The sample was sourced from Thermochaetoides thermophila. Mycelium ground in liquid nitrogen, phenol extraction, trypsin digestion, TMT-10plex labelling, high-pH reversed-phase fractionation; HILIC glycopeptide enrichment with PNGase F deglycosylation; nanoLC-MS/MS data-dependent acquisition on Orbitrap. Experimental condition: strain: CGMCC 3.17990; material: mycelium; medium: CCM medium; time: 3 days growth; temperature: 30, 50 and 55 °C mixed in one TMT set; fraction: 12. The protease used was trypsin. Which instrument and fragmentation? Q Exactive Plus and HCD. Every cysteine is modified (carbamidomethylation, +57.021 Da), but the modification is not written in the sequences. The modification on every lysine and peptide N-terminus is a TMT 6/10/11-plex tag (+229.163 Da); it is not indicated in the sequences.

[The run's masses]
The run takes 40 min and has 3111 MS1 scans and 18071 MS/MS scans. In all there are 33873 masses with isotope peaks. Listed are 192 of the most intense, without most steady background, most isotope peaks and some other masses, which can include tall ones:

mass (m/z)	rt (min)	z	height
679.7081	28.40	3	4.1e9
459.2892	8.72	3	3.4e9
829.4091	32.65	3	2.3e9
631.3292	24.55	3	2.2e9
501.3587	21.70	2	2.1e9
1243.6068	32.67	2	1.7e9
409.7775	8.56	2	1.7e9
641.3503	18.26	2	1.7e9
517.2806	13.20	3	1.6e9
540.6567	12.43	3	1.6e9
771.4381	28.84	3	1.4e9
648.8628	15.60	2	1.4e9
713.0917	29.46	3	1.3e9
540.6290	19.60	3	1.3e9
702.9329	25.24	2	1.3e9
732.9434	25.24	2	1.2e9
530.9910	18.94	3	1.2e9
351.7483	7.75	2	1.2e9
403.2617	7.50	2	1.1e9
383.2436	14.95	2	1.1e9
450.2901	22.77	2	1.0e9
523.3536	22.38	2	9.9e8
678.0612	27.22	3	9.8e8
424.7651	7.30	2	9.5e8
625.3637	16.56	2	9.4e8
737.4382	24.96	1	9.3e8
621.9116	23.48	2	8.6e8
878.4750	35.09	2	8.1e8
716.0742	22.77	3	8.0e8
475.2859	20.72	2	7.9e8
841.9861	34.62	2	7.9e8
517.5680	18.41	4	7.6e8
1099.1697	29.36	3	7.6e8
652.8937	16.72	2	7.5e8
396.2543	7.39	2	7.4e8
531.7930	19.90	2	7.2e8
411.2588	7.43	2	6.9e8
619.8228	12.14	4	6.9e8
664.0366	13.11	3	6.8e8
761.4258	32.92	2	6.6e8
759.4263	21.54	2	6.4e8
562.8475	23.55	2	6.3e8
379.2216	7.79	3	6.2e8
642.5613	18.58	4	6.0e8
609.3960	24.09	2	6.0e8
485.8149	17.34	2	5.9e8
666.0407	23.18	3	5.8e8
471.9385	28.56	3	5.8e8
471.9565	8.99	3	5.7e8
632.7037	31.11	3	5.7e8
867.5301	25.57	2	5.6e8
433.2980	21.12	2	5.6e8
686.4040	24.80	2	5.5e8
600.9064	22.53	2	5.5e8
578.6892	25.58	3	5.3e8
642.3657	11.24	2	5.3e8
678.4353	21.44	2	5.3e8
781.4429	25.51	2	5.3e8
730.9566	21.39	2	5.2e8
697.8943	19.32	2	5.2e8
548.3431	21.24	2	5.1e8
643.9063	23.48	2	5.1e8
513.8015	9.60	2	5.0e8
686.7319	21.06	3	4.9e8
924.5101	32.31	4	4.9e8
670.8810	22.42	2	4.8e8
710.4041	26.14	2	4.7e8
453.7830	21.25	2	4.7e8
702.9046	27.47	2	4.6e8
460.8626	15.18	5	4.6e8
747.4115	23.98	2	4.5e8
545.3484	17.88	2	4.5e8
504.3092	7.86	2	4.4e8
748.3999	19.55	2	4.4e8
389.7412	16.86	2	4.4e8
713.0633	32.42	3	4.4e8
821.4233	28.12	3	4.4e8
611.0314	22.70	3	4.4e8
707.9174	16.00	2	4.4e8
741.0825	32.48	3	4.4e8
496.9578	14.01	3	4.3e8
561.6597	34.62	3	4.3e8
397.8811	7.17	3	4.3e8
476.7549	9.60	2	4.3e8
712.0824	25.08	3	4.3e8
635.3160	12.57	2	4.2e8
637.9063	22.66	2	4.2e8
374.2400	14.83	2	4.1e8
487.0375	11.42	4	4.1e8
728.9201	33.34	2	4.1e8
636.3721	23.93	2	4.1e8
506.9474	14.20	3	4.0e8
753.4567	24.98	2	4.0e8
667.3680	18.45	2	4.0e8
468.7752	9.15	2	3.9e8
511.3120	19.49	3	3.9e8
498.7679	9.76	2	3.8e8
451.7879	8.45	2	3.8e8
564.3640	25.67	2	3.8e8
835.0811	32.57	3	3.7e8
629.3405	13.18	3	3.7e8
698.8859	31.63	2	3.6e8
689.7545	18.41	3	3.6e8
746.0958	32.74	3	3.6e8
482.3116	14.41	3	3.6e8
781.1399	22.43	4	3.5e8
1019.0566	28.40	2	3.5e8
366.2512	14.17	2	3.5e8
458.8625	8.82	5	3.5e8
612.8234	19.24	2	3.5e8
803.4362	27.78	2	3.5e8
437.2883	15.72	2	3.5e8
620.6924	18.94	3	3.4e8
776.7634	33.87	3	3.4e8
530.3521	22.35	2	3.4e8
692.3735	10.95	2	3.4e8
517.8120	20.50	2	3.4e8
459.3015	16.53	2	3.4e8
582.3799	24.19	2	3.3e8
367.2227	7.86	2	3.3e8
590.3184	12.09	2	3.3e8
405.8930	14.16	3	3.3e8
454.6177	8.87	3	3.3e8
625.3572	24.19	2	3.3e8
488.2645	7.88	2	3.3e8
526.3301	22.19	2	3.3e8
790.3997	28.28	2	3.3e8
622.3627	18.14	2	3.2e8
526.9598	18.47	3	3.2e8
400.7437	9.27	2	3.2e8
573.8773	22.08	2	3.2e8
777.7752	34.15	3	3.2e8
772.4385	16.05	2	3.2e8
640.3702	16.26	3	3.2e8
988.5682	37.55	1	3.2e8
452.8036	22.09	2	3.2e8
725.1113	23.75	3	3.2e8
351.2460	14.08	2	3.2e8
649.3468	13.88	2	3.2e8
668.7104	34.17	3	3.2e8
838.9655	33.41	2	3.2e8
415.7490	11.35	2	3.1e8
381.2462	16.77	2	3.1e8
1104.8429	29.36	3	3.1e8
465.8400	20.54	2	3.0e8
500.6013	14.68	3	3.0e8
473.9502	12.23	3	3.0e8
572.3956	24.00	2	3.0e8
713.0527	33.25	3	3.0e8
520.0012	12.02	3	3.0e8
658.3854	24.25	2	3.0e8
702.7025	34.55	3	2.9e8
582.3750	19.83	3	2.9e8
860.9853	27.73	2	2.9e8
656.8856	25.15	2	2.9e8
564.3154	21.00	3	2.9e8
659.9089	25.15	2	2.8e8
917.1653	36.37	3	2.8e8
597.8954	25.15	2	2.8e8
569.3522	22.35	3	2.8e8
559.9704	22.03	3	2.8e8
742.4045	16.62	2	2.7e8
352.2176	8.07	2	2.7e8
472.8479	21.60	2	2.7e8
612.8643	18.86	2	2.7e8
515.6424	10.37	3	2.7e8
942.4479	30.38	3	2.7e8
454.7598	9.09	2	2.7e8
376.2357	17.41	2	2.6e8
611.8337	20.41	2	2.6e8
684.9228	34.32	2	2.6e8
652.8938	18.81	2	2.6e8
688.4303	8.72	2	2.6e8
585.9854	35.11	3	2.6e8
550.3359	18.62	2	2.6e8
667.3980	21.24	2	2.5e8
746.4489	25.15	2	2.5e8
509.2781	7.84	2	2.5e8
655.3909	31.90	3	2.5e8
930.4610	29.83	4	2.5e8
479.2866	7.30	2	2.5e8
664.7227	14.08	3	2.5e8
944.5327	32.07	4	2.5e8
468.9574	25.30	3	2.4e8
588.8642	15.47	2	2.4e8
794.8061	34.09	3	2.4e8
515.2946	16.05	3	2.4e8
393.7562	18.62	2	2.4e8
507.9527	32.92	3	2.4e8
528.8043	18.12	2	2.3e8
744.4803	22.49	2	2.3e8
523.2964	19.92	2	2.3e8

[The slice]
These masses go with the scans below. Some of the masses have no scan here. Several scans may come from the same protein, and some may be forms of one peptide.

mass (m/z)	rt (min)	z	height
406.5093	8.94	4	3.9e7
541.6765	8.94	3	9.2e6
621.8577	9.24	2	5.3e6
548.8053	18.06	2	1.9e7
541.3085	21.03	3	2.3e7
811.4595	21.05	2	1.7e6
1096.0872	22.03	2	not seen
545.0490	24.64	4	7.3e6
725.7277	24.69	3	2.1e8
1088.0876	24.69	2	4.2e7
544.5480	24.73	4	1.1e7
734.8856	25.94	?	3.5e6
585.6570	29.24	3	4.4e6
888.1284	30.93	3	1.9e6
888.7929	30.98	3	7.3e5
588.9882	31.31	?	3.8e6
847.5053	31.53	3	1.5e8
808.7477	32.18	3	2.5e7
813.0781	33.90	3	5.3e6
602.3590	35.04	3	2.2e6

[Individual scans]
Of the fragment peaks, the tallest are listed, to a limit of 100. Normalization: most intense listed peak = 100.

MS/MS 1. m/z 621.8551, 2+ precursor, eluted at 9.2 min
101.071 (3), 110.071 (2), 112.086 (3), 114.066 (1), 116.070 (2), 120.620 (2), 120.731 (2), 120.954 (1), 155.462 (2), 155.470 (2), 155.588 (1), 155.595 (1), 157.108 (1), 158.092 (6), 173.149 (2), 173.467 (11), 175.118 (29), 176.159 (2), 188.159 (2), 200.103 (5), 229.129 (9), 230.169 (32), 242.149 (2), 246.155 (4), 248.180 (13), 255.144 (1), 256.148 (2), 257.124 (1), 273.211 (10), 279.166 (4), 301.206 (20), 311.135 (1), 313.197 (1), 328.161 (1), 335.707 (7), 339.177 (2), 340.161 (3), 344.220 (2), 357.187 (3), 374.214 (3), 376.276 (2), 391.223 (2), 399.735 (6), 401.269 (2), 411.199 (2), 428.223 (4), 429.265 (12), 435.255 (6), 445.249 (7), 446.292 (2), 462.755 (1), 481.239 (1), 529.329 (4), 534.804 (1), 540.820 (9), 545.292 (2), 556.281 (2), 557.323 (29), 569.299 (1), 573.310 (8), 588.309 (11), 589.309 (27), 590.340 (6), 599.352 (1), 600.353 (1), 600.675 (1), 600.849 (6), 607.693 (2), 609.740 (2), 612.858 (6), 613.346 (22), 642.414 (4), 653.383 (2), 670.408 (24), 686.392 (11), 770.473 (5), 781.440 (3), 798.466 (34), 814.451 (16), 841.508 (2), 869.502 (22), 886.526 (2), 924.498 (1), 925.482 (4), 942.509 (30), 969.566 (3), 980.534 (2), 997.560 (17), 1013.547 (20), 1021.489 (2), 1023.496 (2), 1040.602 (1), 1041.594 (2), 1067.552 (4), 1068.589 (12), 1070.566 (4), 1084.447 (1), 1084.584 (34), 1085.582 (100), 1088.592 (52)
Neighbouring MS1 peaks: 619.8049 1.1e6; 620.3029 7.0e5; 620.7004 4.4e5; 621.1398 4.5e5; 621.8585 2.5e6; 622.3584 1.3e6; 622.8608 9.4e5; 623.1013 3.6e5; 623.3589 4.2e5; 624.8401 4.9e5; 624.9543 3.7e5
Putative IDs:
1. AQQLQAQAR - 0.99
From: cAMP-independent regulatory protein (CTHT_0017060, G0S2F6, Chaetomium thermophilum)
Marked peaks:
175.118 y1
246.155 y2
374.214 y3
445.249 y4
573.310 y5
686.392 y6
814.451 y7
942.509 y8
301.206 b1
429.265 b2
557.323 b3
670.408 b4
798.466 b5
869.502 b6
997.560 b7
1068.589 b8
157.108 y1-H2O
158.092 y1-NH3
229.129 y2-NH3
357.187 y3-NH3
428.223 y4-NH3
556.281 y5-NH3
925.482 y8-NH3
653.383 b4-NH3
781.440 b5-NH3
980.534 b7-NH3
273.211 a1
401.269 a2
529.329 a3
642.414 a4
770.473 a5
841.508 a6
969.566 a7
1040.602 a8
612.858 p-H2O²⁺
613.346 p-NH3²⁺
200.103 internal-QA
242.149 internal-QL
257.124 internal-QQ
328.161 internal-QAQ
101.071 Imm-Q
112.086 Imm-R-NH3
230.169 whole tag

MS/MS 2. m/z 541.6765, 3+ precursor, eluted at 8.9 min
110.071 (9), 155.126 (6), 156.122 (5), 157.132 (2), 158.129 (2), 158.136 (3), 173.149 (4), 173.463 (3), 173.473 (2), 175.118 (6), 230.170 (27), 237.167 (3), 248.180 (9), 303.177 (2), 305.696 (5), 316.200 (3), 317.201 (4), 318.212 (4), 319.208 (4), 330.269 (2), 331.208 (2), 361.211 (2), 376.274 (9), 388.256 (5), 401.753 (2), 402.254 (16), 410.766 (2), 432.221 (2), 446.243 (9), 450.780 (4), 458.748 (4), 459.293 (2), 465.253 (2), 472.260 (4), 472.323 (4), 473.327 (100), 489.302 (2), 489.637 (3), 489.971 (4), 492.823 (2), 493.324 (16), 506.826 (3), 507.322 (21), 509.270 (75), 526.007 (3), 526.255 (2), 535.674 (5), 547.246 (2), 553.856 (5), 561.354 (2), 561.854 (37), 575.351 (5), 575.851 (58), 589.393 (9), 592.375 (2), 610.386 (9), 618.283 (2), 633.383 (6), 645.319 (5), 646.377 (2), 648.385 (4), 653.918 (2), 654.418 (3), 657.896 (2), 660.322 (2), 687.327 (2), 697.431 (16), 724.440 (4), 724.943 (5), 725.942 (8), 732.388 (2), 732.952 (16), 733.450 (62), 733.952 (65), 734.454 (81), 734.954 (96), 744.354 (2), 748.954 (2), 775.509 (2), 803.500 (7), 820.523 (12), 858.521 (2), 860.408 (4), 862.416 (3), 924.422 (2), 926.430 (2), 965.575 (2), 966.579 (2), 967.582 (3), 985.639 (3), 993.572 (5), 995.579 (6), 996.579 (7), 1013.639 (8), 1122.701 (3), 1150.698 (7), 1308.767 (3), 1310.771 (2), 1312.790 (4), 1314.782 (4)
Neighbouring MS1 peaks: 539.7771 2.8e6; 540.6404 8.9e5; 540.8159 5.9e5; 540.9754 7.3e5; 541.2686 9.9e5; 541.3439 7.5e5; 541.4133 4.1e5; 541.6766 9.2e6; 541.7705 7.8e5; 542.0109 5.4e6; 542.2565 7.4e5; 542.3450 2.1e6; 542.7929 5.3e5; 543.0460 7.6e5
Putative IDs:
1. SEKPLHPK - 0.99
From: glutamate--tRNA ligase (CTHT_0024950, G0S5P0, Chaetomium thermophilum)
Marked peaks:
376.274 y1
473.327 y2
237.167 y2²⁺
610.386 y3
305.696 y3²⁺
820.523 y5
410.766 y5²⁺
589.393 y6²⁺
653.918 y7²⁺
317.201 b1
446.243 b2
803.500 b3
402.254 b3²⁺
450.780 b4²⁺
1013.639 b5
507.322 b5²⁺
1150.698 b6
575.851 b6²⁺
592.375 y3-H2O
775.509 a3
985.639 a5
1122.701 a6
535.674 p-H2O³⁺
110.071 Imm-H
230.170 whole tag
654.418 y7²⁺ isotope

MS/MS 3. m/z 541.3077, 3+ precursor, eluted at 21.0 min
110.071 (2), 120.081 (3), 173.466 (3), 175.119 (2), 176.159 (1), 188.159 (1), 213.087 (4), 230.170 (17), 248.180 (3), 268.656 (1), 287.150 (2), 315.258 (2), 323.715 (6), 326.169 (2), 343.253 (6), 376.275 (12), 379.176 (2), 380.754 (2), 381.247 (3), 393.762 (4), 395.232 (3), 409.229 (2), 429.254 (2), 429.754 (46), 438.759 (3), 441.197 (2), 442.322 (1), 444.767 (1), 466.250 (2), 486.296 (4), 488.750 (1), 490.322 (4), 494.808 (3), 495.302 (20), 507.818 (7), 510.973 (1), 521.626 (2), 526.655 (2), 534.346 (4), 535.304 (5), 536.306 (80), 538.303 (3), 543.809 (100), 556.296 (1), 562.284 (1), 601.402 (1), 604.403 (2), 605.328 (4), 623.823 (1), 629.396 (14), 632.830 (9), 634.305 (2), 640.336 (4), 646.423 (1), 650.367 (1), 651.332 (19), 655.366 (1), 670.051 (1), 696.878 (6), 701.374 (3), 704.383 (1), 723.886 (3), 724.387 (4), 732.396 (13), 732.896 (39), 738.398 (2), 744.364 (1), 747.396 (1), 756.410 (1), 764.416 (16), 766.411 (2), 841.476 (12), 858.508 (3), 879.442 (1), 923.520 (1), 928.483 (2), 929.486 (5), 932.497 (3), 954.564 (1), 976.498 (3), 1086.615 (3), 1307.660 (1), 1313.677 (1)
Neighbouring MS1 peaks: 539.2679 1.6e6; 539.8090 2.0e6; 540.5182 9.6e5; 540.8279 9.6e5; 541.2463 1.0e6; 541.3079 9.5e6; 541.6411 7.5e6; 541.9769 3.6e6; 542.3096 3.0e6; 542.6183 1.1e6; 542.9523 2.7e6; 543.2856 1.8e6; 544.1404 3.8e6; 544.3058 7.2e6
Putative IDs:
1. LFRPDLN[+0.9840]CK - 0.99
From: Branched-chain-amino-acid aminotransferase (CTHT_0062930, G0SE93, Chaetomium thermophilum)
Marked peaks:
376.275 y1
536.306 y2
268.656 y2²⁺
651.332 y3
326.169 y3²⁺
764.416 y4
879.442 y5
976.498 y6
488.750 y6²⁺
640.336 y8²⁺
343.253 b1
490.322 b2
646.423 b3
323.715 b3²⁺
858.508 b5
429.754 b5²⁺
486.296 b6²⁺
1086.615 b7
543.809 b7²⁺
623.823 b8²⁺
634.305 y3-NH3
747.396 y4-NH3
629.396 b3-NH3
841.476 b5-NH3
954.564 b6-NH3
315.258 a1
535.304 p-H2O³⁺
213.087 internal-PD
441.197 internal-PDLN[+0.9840]
120.081 Imm-F
230.170 whole tag

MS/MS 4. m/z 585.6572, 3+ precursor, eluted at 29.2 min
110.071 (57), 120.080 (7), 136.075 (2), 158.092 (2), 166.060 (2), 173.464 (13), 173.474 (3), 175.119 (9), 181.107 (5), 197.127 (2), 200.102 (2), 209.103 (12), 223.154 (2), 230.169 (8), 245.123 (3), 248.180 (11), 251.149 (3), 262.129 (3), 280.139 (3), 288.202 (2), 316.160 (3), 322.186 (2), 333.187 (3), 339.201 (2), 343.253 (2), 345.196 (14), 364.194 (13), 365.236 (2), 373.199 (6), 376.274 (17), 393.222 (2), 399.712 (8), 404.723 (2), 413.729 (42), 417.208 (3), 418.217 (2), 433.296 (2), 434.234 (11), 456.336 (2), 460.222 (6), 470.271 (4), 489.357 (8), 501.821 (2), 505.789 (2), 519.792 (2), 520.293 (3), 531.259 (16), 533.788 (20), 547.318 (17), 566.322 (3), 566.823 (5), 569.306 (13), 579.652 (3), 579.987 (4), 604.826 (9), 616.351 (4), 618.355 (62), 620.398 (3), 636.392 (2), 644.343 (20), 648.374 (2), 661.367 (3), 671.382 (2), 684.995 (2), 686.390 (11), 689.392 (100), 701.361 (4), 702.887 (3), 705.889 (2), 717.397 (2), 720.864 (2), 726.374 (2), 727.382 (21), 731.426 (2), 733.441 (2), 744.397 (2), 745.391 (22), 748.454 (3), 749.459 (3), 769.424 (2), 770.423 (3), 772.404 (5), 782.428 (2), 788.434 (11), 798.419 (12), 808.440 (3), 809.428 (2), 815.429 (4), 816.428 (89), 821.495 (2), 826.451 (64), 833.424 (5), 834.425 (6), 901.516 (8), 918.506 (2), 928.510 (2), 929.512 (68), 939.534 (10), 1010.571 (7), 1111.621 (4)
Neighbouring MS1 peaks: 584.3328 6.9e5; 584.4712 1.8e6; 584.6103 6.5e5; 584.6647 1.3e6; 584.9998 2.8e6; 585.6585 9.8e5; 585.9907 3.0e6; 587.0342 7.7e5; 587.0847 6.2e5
Putative IDs:
1. N[+0.9840]DALTAIHAALTASR - 0.99
From: glutamate-5-semialdehyde dehydrogenase (CTHT_0051500, G0SDE5, Chaetomium thermophilum)
Marked peaks:
175.119 y1
333.187 y3
434.234 y4
547.318 y5
618.355 y6
689.392 y7
826.451 y8
413.729 y8²⁺
939.534 y9
470.271 y9²⁺
1010.571 y10
505.789 y10²⁺
1111.621 y11
648.374 y13²⁺
705.889 y14²⁺
345.196 b1
460.222 b2
531.259 b3
644.343 b4
745.391 b5
816.428 b6
929.512 b7
533.788 b8²⁺
569.306 b9²⁺
604.826 b10²⁺
661.367 b11²⁺
158.092 y1-NH3
245.123 y2-NH3
316.160 y3-NH3
417.208 y4-NH3
671.382 y7-H2O
808.440 y8-H2O
809.428 y8-NH3
404.723 y8-H2O²⁺
727.382 b5-H2O
798.419 b6-H2O
702.887 b12-H2O²⁺
616.351 a4
717.397 a5
788.434 a6
901.516 a7
579.652 p-H2O³⁺
579.987 p-NH3³⁺
181.107 internal-HA-CO
209.103 internal-HA
223.154 internal-IH-CO
251.149 internal-IH
280.139 internal-HAA
322.186 internal-AIH
393.222 internal-AIHA
110.071 Imm-H
230.169 whole tag

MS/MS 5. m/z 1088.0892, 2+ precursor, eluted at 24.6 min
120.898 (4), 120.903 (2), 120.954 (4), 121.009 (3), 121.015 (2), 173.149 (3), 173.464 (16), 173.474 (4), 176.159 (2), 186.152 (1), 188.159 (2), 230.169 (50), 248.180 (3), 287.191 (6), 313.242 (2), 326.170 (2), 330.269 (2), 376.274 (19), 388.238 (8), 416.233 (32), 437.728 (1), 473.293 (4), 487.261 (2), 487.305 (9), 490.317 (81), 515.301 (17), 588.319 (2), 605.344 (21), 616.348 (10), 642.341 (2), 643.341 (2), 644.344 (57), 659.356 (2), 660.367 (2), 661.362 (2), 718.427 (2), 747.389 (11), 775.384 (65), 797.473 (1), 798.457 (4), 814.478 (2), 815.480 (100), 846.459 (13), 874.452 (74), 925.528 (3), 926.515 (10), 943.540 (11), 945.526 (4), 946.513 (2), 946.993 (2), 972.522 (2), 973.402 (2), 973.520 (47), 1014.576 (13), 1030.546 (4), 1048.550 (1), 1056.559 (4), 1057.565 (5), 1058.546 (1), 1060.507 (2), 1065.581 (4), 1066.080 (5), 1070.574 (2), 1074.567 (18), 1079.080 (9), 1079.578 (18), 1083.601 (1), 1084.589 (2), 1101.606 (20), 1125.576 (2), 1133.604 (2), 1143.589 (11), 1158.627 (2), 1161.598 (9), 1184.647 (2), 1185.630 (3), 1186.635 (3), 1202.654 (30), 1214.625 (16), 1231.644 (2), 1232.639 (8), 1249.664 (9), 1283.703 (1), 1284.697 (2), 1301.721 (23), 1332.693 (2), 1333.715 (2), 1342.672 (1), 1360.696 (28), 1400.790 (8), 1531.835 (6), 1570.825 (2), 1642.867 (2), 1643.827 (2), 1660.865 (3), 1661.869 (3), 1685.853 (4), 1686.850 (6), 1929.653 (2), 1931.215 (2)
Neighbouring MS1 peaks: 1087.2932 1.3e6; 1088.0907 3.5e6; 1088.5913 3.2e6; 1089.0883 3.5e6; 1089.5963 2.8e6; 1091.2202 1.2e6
Putative IDs:
1. GEVEMVVTSAQPLDNK - 0.99
From: ATP synthase subunit 5, mitochondrial (CTHT_0005850, G0RY90, Chaetomium thermophilum)
Marked peaks:
376.274 y1
490.317 y2
605.344 y3
718.427 y4
815.480 y5
943.540 y6
1014.576 y7
1101.606 y8
1202.654 y9
1301.721 y10
1400.790 y11
1531.835 y12
1660.865 y13
287.191 b1
416.233 b2
515.301 b3
644.344 b4
775.384 b5
874.452 b6
973.520 b7
1074.567 b8
1161.598 b9
1232.639 b10
1360.696 b11
1570.825 b13
1685.853 b14
473.293 y2-NH3
588.319 y3-NH3
797.473 y5-H2O
798.457 y5-NH3
925.528 y6-H2O
926.515 y6-NH3
1083.601 y8-H2O
1084.589 y8-NH3
1184.647 y9-H2O
1185.630 y9-NH3
1283.703 y10-H2O
1284.697 y10-NH3
1642.867 y13-H2O
1056.559 b8-H2O
1143.589 b9-H2O
1214.625 b10-H2O
1342.672 b11-H2O
388.238 a2
487.305 a3
616.348 a4
747.389 a5
846.459 a6
945.526 a7
1133.604 a9
1332.693 a11
1079.080 p-H2O²⁺
1079.578 p-NH3²⁺
326.170 internal-PLD
230.169 whole tag
1057.565 b8-H2O isotope
1186.635 y9-NH3 isotope
1661.869 y13 isotope
1686.850 b14 isotope

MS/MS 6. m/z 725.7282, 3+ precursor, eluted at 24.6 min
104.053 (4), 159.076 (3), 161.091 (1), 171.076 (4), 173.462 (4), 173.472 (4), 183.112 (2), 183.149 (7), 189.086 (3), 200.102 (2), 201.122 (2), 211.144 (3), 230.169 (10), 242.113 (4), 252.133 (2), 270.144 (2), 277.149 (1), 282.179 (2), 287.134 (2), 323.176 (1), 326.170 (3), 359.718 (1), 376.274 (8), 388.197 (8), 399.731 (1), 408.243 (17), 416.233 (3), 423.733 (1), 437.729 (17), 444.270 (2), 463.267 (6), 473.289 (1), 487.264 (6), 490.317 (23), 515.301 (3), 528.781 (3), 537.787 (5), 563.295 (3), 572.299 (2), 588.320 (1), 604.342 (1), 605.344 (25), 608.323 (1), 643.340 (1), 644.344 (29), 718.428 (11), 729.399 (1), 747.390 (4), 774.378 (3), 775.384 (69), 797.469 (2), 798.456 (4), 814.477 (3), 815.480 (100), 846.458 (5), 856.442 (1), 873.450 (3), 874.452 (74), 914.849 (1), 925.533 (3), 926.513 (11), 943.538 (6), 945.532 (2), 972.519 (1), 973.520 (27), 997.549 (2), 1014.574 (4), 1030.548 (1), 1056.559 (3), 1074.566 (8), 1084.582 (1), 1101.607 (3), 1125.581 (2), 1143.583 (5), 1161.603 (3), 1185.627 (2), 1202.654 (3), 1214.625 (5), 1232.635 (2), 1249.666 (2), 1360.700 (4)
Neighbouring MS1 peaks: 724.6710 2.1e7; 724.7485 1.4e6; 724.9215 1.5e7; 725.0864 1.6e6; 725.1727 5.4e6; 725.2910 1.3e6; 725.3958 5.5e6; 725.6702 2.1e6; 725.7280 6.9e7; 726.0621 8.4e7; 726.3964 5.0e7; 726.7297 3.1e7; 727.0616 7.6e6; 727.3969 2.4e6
Same neutral mass as scan 5, at another charge and at about the same time. The peaks in common include scan 5's y2, y3, y4, y5, y6, y7, y8 and y9.
Putative IDs:
1. GEVEMVVTSAQPLDNK - 0.99
From: ATP synthase subunit 5, mitochondrial (CTHT_0005850, G0RY90, Chaetomium thermophilum)
Marked peaks:
376.274 y1
490.317 y2
605.344 y3
718.428 y4
359.718 y4²⁺
815.480 y5
408.243 y5²⁺
943.538 y6
1014.574 y7
1101.607 y8
1202.654 y9
416.233 b2
515.301 b3
644.344 b4
775.384 b5
874.452 b6
973.520 b7
1074.566 b8
1161.603 b9
1232.635 b10
1360.700 b11
473.289 y2-NH3
588.320 y3-NH3
797.469 y5-H2O
798.456 y5-NH3
399.731 y5-NH3²⁺
925.533 y6-H2O
926.513 y6-NH3
463.267 y6-H2O²⁺
997.549 y7-NH3
1084.582 y8-NH3
1185.627 y9-NH3
856.442 b6-H2O
1056.559 b8-H2O
1143.583 b9-H2O
1214.625 b10-H2O
747.390 a5
846.458 a6
159.076 internal-SA
161.091 internal-TS-CO
171.076 internal-TS-H2O
183.112 internal-VT-H2O
183.149 internal-PL-CO
189.086 internal-TS
200.102 internal-AQ
201.122 internal-VT
211.144 internal-PL
287.134 internal-SAQ
326.170 internal-PLD
104.053 Imm-M
230.169 whole tag

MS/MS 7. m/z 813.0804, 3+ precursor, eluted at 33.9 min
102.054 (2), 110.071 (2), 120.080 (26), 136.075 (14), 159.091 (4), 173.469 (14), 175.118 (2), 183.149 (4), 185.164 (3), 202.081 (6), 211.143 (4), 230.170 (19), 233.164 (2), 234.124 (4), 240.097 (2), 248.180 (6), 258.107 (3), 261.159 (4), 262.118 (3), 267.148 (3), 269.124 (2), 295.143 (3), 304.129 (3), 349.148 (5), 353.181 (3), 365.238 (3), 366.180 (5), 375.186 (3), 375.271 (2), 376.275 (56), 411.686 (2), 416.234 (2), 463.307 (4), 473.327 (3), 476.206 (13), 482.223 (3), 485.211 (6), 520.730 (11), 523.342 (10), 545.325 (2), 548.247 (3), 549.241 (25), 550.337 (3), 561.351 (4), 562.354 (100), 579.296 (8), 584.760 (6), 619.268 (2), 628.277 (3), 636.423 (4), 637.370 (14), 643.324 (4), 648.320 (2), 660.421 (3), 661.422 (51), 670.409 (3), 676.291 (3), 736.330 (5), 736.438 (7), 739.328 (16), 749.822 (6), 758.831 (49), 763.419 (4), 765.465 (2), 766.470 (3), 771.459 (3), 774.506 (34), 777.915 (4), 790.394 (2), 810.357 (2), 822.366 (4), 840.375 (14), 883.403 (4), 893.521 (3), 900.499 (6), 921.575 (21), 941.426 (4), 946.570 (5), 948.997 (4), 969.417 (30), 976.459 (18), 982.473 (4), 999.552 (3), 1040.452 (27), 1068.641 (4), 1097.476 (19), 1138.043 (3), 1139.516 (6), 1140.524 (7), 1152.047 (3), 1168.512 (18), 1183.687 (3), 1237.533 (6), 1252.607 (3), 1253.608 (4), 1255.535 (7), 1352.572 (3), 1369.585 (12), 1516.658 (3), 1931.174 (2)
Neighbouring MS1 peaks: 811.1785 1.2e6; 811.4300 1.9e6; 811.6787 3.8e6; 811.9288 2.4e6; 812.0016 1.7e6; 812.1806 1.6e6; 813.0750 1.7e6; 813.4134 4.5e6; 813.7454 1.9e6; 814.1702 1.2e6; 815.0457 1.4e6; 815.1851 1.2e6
Putative IDs:
1. EGYCTEAGASNFFLVWK - 0.99
From: Branched-chain-amino-acid aminotransferase (CTHT_0062930, G0SE93, Chaetomium thermophilum)
Marked peaks:
376.275 y1
562.354 y2
661.422 y3
774.506 y4
921.575 y5
1068.641 y6
416.234 b2
579.296 b3
739.328 b4
840.375 b5
969.417 b6
1040.452 b7
1097.476 b8
1168.512 b9
1255.535 b10
1369.585 b11
1516.658 b12
545.325 y2-NH3
822.366 b5-H2O
1237.533 b10-H2O
941.426 a6
1140.524 a9
202.081 internal-SN
233.164 internal-FL-CO
234.124 internal-NF-CO
240.097 internal-EAG-H2O
258.107 internal-EAG
261.159 internal-FL
262.118 internal-NF
267.148 internal-FF-CO
295.143 internal-FF
349.148 internal-SNF
102.054 Imm-E
120.080 Imm-F
136.075 Imm-Y
159.091 Imm-W
230.170 whole tag

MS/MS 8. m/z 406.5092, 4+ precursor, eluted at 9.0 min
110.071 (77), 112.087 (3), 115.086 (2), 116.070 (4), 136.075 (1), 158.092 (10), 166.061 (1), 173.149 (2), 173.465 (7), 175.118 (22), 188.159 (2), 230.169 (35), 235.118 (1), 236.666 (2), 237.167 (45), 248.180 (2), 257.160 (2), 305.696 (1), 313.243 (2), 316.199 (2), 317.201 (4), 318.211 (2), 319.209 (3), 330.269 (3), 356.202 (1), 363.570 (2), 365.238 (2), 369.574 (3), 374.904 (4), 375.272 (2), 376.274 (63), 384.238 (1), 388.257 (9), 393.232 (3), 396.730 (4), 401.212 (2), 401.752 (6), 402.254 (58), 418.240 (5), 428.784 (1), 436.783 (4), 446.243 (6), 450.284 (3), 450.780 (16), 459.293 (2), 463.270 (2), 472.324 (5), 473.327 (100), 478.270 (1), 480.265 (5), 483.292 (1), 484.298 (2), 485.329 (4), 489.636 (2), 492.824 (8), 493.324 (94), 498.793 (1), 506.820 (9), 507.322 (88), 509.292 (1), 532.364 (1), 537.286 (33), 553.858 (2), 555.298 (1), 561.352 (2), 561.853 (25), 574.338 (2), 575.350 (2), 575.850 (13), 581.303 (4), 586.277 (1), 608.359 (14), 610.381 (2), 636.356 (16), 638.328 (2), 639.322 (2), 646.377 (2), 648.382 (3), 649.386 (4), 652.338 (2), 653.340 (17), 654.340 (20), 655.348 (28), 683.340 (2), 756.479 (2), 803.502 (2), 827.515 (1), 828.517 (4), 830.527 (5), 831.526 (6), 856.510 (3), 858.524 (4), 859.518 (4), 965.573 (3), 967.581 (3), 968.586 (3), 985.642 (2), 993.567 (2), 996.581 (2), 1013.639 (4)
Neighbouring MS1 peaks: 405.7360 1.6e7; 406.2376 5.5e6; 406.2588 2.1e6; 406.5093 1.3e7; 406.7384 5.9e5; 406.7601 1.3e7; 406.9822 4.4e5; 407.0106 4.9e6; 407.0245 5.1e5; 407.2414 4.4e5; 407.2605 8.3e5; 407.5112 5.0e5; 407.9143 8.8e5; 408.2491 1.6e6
The same neutral mass as scan 2, in a different charge state and at about the same time. The peaks in common include that scan's b5, b5²⁺, b6²⁺, y1, y2, y2²⁺, y3 and y3²⁺.
Putative IDs:
1. SEKPLHPK - 0.99
From: glutamate--tRNA ligase (CTHT_0024950, G0S5P0, Chaetomium thermophilum)
Marked peaks:
376.274 y1
473.327 y2
237.167 y2²⁺
610.381 y3
305.696 y3²⁺
317.201 b1
446.243 b2
803.502 b3
402.254 b3²⁺
450.780 b4²⁺
1013.639 b5
507.322 b5²⁺
575.850 b6²⁺
384.238 b6³⁺
985.642 a5
235.118 internal-HP
110.071 Imm-H
230.169 whole tag

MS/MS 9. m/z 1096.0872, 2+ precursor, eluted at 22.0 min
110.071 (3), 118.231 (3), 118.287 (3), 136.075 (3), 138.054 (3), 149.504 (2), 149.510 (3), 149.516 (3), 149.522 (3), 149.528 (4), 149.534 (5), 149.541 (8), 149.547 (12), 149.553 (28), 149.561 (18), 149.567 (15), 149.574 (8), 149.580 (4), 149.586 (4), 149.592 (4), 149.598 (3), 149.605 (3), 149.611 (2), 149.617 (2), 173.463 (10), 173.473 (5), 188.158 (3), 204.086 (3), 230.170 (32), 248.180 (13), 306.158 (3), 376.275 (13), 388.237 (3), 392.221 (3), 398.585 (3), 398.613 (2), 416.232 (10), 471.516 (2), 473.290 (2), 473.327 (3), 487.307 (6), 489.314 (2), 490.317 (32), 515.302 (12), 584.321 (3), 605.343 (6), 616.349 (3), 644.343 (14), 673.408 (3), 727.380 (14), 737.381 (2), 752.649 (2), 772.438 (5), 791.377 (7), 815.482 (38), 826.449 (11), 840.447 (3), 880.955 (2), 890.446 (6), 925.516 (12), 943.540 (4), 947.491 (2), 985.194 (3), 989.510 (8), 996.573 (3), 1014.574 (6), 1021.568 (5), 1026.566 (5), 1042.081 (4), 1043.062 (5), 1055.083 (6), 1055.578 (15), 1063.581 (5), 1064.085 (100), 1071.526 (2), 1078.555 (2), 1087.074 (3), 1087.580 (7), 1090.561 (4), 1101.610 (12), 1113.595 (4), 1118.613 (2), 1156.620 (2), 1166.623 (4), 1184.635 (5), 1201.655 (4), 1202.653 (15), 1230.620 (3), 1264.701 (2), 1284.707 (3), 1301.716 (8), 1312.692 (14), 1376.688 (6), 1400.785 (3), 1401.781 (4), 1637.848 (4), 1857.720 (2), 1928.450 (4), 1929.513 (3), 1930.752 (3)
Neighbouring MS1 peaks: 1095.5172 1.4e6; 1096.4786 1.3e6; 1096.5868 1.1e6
Relative to scan 5, this peptide measures about 16.00 Da heavier. Recurring here: scan 5's y3, y5, y6, y7, y8, y9, y10 and y11. Moved by the same mass: scan 5's b5 to 791.377, b6 to 890.446, b7 to 989.510, b8 to 1090.561, b11 to 1376.688.
Putative IDs:
1. GEVEM[+15.9949]VVTSAQPLDNK - 0.99
From: ATP synthase subunit 5, mitochondrial (CTHT_0005850, G0RY90, Chaetomium thermophilum)
Marked peaks:
376.275 y1
490.317 y2
605.343 y3
815.482 y5
943.540 y6
1014.574 y7
1101.610 y8
1202.653 y9
1301.716 y10
1400.785 y11
416.232 b2
515.302 b3
644.343 b4
791.377 b5
890.446 b6
989.510 b7
1090.561 b8
1376.688 b11
473.290 y2-NH3
996.573 y7-H2O
1184.635 y9-H2O
727.380 b5-CH4SO
826.449 b6-CH4SO
925.516 b7-CH4SO
1026.566 b8-CH4SO
1113.595 b9-CH4SO
1230.620 b10-H2O
1312.692 b11-CH4SO
1637.848 b14-CH4SO
388.237 a2
487.307 a3
616.349 a4
1064.085 p-CH4SO²⁺
1087.074 p-H2O²⁺
1087.580 p-NH3²⁺
230.170 whole tag
1401.781 y11 isotope

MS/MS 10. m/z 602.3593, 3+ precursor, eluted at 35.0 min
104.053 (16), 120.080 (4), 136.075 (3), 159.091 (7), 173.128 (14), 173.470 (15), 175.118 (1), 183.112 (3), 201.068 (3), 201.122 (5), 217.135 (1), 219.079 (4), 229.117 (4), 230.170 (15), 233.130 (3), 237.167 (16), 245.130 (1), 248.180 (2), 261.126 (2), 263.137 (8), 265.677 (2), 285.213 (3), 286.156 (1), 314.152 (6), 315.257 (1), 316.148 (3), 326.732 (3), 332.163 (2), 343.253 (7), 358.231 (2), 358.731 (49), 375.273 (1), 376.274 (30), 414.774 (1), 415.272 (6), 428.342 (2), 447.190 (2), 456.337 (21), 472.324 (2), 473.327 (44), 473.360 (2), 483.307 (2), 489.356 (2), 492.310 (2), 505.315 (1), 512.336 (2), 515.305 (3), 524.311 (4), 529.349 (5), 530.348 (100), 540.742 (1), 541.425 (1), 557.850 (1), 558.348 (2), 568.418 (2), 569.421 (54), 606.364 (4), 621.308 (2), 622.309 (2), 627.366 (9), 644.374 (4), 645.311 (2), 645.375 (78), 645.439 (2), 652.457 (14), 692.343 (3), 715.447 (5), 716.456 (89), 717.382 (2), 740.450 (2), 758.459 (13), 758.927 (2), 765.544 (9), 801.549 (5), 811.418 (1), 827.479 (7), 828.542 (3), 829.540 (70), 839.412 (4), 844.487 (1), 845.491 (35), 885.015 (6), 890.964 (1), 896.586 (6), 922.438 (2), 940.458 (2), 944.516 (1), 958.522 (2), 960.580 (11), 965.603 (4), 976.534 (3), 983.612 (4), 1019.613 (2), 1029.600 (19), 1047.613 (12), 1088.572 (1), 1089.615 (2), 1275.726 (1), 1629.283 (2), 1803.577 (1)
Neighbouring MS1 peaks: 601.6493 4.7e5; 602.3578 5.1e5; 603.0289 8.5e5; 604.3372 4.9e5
Putative IDs:
1. LIIM[+15.9949]LMSIDGPK - 0.99
From: Branched-chain-amino-acid aminotransferase (CTHT_0062930, G0SE93, Chaetomium thermophilum)
Marked peaks:
376.274 y1
473.327 y2
237.167 y2²⁺
530.348 y3
265.677 y3²⁺
645.375 y4
758.459 y5
845.491 y6
976.534 y7
1089.615 y8
343.253 b1
456.337 b2
569.421 b3
716.456 b4
829.540 b5
960.580 b6
1047.613 b7
1275.726 b9
512.336 y3-H2O
627.366 y4-H2O
740.450 y5-H2O
827.479 y6-H2O
958.522 y7-H2O
652.457 b4-CH4SO
765.544 b5-CH4SO
896.586 b6-CH4SO
983.612 b7-CH4SO
1029.600 b7-H2O
315.257 a1
428.342 a2
541.425 a3
801.549 a5
1019.613 a7
173.128 internal-SI-CO
183.112 internal-SI-H2O
201.068 internal-MS-H2O
201.122 internal-SI
217.135 internal-LM-CO
219.079 internal-MS
229.117 internal-ID
233.130 internal-IM[+15.9949]-CO
245.130 internal-LM
261.126 internal-IM[+15.9949]
314.152 internal-LMS-H2O
316.148 internal-SID
332.163 internal-LMS
447.190 internal-MSID
104.053 Imm-M
230.170 whole tag

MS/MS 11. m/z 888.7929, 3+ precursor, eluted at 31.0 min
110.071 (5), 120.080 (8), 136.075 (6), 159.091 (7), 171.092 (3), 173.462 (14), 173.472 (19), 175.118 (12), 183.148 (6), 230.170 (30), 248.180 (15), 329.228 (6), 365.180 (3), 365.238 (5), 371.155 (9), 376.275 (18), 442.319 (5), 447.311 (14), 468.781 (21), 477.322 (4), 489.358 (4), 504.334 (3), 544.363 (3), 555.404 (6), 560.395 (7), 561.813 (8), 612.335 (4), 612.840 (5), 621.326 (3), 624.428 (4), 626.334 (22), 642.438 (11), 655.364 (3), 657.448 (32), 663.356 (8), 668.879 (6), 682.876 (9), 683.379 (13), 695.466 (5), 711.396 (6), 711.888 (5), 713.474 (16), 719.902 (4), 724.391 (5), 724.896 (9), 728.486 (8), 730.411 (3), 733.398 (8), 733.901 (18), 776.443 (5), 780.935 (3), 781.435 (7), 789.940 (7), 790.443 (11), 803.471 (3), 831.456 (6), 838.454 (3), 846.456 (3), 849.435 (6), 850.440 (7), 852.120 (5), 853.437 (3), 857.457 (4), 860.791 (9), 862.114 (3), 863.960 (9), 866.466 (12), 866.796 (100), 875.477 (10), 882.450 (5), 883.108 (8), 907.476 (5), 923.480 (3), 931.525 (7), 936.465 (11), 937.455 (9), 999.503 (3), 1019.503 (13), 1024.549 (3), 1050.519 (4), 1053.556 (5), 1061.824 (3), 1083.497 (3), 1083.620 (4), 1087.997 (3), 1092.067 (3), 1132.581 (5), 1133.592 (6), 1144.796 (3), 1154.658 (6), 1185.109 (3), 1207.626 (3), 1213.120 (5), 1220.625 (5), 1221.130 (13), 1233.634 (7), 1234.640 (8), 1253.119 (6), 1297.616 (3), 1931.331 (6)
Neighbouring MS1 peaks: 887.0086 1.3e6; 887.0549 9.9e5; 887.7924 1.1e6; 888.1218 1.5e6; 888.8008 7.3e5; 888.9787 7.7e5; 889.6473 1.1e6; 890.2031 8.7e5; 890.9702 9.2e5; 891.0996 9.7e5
Putative IDs:
1. SFKDGEEITLM[+15.9949]SWGNAFVR as its M+3 isotope - 0.90
From: glutamate--tRNA ligase (CTHT_0024950, G0S5P0, Chaetomium thermophilum)
Marked peaks:
175.118 y1
663.356 y6
849.435 y7
936.465 y8
1083.497 y9
468.781 b4²⁺
561.813 b6²⁺
626.334 b7²⁺
682.876 b8²⁺
733.398 b9²⁺
789.940 b10²⁺
1019.503 y9-CH4SO
1132.581 y10-CH4SO
1233.634 y11-CH4SO
1234.640 b7-NH3
724.391 b9-H2O²⁺
780.935 b10-H2O²⁺
866.466 p-CH4SO³⁺
120.080 Imm-F
159.091 Imm-W
230.170 whole tag
683.379 b8²⁺ isotope
724.896 b9-H2O²⁺ isotope
733.901 b9²⁺ isotope
781.435 b10-H2O²⁺ isotope
790.443 b10²⁺ isotope
850.440 y7 isotope
866.796 p-CH4SO³⁺ isotope
1133.592 y10-CH4SO isotope

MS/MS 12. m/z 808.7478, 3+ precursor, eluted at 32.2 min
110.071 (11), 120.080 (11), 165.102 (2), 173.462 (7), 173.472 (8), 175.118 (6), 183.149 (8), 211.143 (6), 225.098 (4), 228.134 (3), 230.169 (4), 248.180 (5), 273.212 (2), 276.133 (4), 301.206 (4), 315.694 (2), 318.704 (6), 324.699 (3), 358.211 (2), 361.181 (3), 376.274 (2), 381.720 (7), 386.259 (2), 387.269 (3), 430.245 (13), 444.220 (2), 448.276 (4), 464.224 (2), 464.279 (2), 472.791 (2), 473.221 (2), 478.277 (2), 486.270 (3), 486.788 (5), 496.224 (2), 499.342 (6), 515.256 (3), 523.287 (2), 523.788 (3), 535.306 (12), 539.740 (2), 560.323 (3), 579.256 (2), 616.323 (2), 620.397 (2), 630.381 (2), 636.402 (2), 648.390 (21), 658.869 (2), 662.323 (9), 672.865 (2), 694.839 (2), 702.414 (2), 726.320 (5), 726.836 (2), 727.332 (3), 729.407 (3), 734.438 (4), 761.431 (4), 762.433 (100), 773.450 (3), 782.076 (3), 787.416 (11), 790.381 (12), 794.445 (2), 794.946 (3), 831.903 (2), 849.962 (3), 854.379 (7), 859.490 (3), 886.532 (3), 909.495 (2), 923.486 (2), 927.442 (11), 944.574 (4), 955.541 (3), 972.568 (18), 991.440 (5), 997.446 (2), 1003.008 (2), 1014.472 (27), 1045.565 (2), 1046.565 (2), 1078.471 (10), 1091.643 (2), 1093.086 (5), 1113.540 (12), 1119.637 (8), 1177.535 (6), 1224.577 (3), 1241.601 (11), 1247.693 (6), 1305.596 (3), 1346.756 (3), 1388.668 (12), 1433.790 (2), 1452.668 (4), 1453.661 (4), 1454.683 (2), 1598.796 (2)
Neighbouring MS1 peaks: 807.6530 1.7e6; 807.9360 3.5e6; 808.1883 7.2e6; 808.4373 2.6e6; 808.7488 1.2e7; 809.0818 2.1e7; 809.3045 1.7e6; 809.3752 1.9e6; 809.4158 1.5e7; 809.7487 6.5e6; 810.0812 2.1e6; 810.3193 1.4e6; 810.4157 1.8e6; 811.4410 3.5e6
Putative IDs:
1. AFSLNPLFQVSHQFAM[+15.9949]GER - 0.99
From: Translocase of outer membrane 40 kDa subunit (CTHT_0028620, G0S7S2, Chaetomium thermophilum)
Marked peaks:
175.118 y1
361.181 y3
579.256 y5
726.320 y6
854.379 y7
991.440 y8
496.224 y8²⁺
1078.471 y9
539.740 y9²⁺
1177.535 y10
1305.596 y11
1452.668 y12
726.836 y12²⁺
831.903 y14²⁺
301.206 b1
448.276 b2
535.306 b3
648.390 b4
762.433 b5
859.490 b6
972.568 b7
1119.637 b8
1247.693 b9
1346.756 b10
1433.790 b11
849.962 b13²⁺
923.486 b14²⁺
444.220 y4-CH4SO
515.256 y5-CH4SO
662.323 y6-CH4SO
790.381 y7-CH4SO
927.442 y8-CH4SO
464.224 y8-CH4SO²⁺
1014.472 y9-CH4SO
1113.540 y10-CH4SO
1241.601 y11-CH4SO
1388.668 y12-CH4SO
694.839 y12-CH4SO²⁺
1598.796 y14-CH4SO
630.381 b4-H2O
955.541 b7-NH3
273.212 a1
620.397 a4
734.438 a5
944.574 a7
1091.643 a8
787.416 p-CH4SO³⁺
183.149 internal-PL-CO
211.143 internal-PL
225.098 internal-SH
228.134 internal-LN
276.133 internal-FQ
358.211 internal-PLF
486.270 internal-PLFQ
110.071 Imm-H
120.080 Imm-F
230.169 whole tag
727.332 y12²⁺ isotope
1453.661 y12 isotope

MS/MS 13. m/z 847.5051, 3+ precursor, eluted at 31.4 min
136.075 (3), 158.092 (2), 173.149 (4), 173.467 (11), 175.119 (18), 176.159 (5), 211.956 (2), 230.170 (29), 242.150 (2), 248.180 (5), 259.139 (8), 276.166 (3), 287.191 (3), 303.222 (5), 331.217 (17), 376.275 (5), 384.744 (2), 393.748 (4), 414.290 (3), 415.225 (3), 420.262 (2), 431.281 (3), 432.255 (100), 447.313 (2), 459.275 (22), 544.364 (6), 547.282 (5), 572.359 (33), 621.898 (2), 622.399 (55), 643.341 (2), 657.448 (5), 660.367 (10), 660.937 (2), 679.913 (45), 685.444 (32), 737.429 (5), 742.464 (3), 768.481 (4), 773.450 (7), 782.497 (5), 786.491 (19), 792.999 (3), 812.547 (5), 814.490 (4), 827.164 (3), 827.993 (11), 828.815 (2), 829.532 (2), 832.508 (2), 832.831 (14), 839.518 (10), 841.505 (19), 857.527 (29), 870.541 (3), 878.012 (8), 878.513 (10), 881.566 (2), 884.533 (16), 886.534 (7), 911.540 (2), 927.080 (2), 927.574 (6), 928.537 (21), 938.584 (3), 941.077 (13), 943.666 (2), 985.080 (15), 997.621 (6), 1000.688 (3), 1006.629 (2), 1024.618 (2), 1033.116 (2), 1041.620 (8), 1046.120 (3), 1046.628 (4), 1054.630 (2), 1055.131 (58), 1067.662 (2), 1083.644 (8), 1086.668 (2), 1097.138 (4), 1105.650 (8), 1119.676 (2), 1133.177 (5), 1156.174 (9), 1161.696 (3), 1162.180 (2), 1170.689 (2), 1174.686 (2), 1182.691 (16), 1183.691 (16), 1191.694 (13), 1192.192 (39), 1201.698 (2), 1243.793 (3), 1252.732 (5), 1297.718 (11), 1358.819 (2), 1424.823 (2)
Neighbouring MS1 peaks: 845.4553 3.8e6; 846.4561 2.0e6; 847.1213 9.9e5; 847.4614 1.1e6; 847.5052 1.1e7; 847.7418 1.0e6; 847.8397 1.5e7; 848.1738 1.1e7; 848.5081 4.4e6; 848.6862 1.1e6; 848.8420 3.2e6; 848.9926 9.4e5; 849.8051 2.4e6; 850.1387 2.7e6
Putative IDs:
1. TQLITAPLDDKLILDGVTR - 0.99
From: Branched-chain-amino-acid aminotransferase (CTHT_0062930, G0SE93, Chaetomium thermophilum)
Marked peaks:
175.119 y1
276.166 y2
432.255 y4
547.282 y5
660.367 y6
773.450 y7
886.534 y8
1243.793 y9
622.399 y9²⁺
1358.819 y10
679.913 y10²⁺
737.429 y11²⁺
878.012 y14²⁺
928.537 y15²⁺
985.080 y16²⁺
1041.620 y17²⁺
1105.650 y18²⁺
331.217 b1
459.275 b2
572.359 b3
685.444 b4
786.491 b5
857.527 b6
1067.662 b8
1182.691 b9
1297.718 b10
827.993 b11²⁺
884.533 b12²⁺
941.077 b13²⁺
997.621 b14²⁺
1055.131 b15²⁺
1083.644 b16²⁺
1133.177 b17²⁺
1183.691 b18²⁺
158.092 y1-NH3
259.139 y2-NH3
415.225 y4-NH3
643.341 y6-NH3
1033.116 y17-NH3²⁺
1097.138 y18-NH3²⁺
768.481 b5-H2O
839.518 b6-H2O
1046.120 b15-H2O²⁺
1174.686 b18-H2O²⁺
303.222 a1
431.281 a2
544.364 a3
657.448 a4
829.532 a6
841.505 p-H2O³⁺
242.150 internal-QL
911.540 internal-PLDDKL
230.170 whole tag
878.513 y14²⁺ isotope
1046.628 b15-H2O²⁺ isotope

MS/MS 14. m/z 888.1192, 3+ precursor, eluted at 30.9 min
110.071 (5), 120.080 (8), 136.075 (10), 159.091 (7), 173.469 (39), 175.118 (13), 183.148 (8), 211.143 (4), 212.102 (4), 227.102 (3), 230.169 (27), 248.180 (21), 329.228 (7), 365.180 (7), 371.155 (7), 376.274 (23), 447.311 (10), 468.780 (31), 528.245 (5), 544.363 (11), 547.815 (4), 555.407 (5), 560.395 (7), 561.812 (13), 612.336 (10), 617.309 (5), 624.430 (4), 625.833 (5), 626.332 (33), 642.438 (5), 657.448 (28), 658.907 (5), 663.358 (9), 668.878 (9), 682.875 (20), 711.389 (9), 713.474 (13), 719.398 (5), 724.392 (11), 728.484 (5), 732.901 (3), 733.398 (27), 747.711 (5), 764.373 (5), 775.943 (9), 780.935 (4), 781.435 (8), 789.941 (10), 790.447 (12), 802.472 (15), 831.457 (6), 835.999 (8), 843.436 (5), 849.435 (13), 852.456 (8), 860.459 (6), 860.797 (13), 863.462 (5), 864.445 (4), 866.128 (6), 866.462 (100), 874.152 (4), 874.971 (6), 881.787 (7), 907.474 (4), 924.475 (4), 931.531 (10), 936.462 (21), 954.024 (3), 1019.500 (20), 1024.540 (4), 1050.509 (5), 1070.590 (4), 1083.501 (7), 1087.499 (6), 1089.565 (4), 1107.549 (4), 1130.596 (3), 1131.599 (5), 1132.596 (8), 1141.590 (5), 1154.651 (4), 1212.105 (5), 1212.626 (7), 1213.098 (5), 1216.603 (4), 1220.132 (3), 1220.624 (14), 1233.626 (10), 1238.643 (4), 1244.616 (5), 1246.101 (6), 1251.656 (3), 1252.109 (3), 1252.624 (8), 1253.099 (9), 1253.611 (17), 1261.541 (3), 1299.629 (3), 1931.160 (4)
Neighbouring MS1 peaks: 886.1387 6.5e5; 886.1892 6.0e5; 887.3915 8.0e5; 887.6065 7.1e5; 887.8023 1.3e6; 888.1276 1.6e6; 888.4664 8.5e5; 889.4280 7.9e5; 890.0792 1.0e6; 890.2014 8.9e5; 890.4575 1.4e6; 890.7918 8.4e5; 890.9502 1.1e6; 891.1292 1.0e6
Putative IDs:
1. SFKDGEEITLM[+15.9949]SWGNAFVR as its M+1 isotope - 0.90
From: glutamate--tRNA ligase (CTHT_0024950, G0S5P0, Chaetomium thermophilum)
Marked peaks:
175.118 y1
663.358 y6
849.435 y7
936.462 y8
1083.501 y9
468.780 b4²⁺
561.812 b6²⁺
1251.656 b7
626.332 b7²⁺
682.875 b8²⁺
733.398 b9²⁺
789.941 b10²⁺
863.462 b11²⁺
1019.500 y9-CH4SO
724.392 b9-H2O²⁺
780.935 b10-H2O²⁺
781.435 b10-NH3²⁺
866.462 p-CH4SO³⁺
881.787 p-H2O³⁺
120.080 Imm-F
159.091 Imm-W
230.169 whole tag
790.447 b10²⁺ isotope

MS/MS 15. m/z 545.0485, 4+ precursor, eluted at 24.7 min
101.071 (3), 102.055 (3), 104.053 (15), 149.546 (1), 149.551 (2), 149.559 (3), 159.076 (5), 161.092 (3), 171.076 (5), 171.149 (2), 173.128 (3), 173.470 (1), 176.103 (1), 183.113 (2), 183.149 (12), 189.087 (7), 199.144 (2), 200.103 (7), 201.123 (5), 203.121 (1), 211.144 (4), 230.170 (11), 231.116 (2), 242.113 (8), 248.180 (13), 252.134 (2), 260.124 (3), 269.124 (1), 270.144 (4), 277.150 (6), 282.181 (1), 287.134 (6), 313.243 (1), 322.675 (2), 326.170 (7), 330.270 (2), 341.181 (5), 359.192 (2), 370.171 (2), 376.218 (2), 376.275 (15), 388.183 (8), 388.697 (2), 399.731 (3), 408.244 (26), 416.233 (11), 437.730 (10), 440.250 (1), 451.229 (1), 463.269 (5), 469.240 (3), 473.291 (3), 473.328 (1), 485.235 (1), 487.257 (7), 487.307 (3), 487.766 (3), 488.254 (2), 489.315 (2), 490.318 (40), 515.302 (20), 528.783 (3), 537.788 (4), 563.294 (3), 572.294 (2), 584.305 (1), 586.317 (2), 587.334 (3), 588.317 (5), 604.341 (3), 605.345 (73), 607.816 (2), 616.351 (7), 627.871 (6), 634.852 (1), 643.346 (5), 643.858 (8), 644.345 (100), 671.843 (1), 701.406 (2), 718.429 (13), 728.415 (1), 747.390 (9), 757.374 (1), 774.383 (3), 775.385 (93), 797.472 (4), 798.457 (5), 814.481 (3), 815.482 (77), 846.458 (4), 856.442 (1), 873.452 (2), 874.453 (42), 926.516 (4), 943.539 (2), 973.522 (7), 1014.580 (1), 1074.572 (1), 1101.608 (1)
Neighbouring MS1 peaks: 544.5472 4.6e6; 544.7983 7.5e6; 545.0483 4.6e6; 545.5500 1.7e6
Putative IDs:
1. GEVEMVVTSAQPLDNK as its M+2 isotope - 0.99
From: ATP synthase subunit 5, mitochondrial (CTHT_0005850, G0RY90, Chaetomium thermophilum)
Marked peaks:
376.275 y1
490.318 y2
605.345 y3
718.429 y4
815.482 y5
408.244 y5²⁺
943.539 y6
1014.580 y7
1101.608 y8
416.233 b2
515.302 b3
644.345 b4
775.385 b5
874.453 b6
973.522 b7
1074.572 b8
473.291 y2-NH3
587.334 y3-H2O
588.317 y3-NH3
701.406 y4-NH3
797.472 y5-H2O
798.457 y5-NH3
399.731 y5-NH3²⁺
926.516 y6-NH3
463.269 y6-H2O²⁺
757.374 b5-H2O
856.442 b6-H2O
487.307 a3
616.351 a4
747.390 a5
846.458 a6
159.076 internal-SA
161.092 internal-TS-CO
171.076 internal-TS-H2O
171.149 internal-VV-CO
173.128 internal-VT-CO
183.113 internal-VT-H2O
183.149 internal-PL-CO
189.087 internal-TS
199.144 internal-VV
200.103 internal-AQ
201.123 internal-VT
203.121 internal-MV-CO
211.144 internal-PL
231.116 internal-MV
242.113 internal-TSA-H2O
260.124 internal-TSA
269.124 internal-SAQ-H2O
287.134 internal-SAQ
326.170 internal-PLD
359.192 internal-VTSA
388.183 internal-TSAQ
101.071 Imm-Q
102.055 Imm-E
104.053 Imm-M
230.170 whole tag

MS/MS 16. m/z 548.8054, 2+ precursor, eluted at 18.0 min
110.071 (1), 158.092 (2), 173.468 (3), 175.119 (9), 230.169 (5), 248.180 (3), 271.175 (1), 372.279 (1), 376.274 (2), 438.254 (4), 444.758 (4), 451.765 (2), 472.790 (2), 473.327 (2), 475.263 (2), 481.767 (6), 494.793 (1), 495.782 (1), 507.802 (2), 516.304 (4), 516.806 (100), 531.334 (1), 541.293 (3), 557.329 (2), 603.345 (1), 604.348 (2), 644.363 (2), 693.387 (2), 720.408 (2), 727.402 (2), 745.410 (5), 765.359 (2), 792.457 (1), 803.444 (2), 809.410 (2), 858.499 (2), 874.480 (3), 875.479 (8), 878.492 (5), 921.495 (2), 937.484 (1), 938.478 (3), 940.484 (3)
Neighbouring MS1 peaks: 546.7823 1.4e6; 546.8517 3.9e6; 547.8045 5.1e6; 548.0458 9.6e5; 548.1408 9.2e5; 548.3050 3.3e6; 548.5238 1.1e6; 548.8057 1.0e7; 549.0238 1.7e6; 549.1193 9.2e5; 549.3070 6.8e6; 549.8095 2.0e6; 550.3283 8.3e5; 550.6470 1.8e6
Putative IDs:
1. M[+15.9949]LMSTLR - 0.85
From: Branched-chain-amino-acid aminotransferase (CTHT_0062930, G0SE93, Chaetomium thermophilum)
Marked peaks:
175.119 y1
720.408 y6
809.410 b5
158.092 y1-NH3
271.175 y2-NH3
557.329 b3-CH4SO
644.363 b4-CH4SO
745.410 b5-CH4SO
858.499 b6-CH4SO
516.806 p-CH4SO²⁺
230.169 whole tag

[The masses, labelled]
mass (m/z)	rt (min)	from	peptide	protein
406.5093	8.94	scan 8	SEKPLHPK	glutamate--tRNA ligase (G0S5P0)
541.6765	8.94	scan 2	SEKPLHPK	glutamate--tRNA ligase (G0S5P0)
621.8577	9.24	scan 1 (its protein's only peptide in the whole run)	AQQLQAQAR	cAMP-independent regulatory protein (G0S2F6) (rests on one peptide)
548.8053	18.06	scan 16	M[+15.9949]LMSTLR	Branched-chain-amino-acid aminotransferase (G0SE93)
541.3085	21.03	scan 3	LFRPDLN[+0.9840]CK	Branched-chain-amino-acid aminotransferase (G0SE93)
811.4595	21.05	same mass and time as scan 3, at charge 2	LFRPDLN[+0.9840]CK	Branched-chain-amino-acid aminotransferase (G0SE93)
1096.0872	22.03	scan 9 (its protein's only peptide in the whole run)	GEVEM[+15.9949]VVTSAQPLDNK	ATP synthase subunit 5, mitochondrial (G0RY90) (rests on one peptide)
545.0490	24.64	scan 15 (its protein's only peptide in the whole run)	GEVEMVVTSAQPLDNK as its M+2 isotope	ATP synthase subunit 5, mitochondrial (G0RY90) (rests on one peptide)
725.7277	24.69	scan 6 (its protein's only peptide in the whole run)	GEVEMVVTSAQPLDNK	ATP synthase subunit 5, mitochondrial (G0RY90) (rests on one peptide)
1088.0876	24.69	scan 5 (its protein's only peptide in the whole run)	GEVEMVVTSAQPLDNK	ATP synthase subunit 5, mitochondrial (G0RY90) (rests on one peptide)
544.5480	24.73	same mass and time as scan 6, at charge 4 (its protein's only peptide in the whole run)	GEVEMVVTSAQPLDNK	ATP synthase subunit 5, mitochondrial (G0RY90) (rests on one peptide)
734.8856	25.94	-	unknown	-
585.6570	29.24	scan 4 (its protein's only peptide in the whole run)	N[+0.9840]DALTAIHAALTASR	glutamate-5-semialdehyde dehydrogenase (G0SDE5) (rests on one peptide)
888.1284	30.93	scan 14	SFKDGEEITLM[+15.9949]SWGNAFVR as its M+1 isotope	glutamate--tRNA ligase (G0S5P0)
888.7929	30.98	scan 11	SFKDGEEITLM[+15.9949]SWGNAFVR as its M+3 isotope	glutamate--tRNA ligase (G0S5P0)
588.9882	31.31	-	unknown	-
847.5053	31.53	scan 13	TQLITAPLDDKLILDGVTR	Branched-chain-amino-acid aminotransferase (G0SE93)
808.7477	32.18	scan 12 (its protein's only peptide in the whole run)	AFSLNPLFQVSHQFAM[+15.9949]GER	Translocase of outer membrane 40 kDa subunit (G0S7S2) (rests on one peptide)
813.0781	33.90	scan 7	EGYCTEAGASNFFLVWK	Branched-chain-amino-acid aminotransferase (G0SE93)
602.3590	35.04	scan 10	LIIM[+15.9949]LMSIDGPK	Branched-chain-amino-acid aminotransferase (G0SE93)

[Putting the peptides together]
- Scans 2, 8, 11 and 14: 2 peptides of glutamate--tRNA ligase (CTHT_0024950, G0S5P0, Chaetomium thermophilum). These scans cover residues 457-464 and 488-506 of its 637 residues.
- Scans 3, 7, 10, 13 and 16: 5 peptides of Branched-chain-amino-acid aminotransferase (CTHT_0062930, G0SE93, Chaetomium thermophilum). These scans cover residues 131-139, 141-147, 161-172, 274-290 and 296-314 of its 415 residues.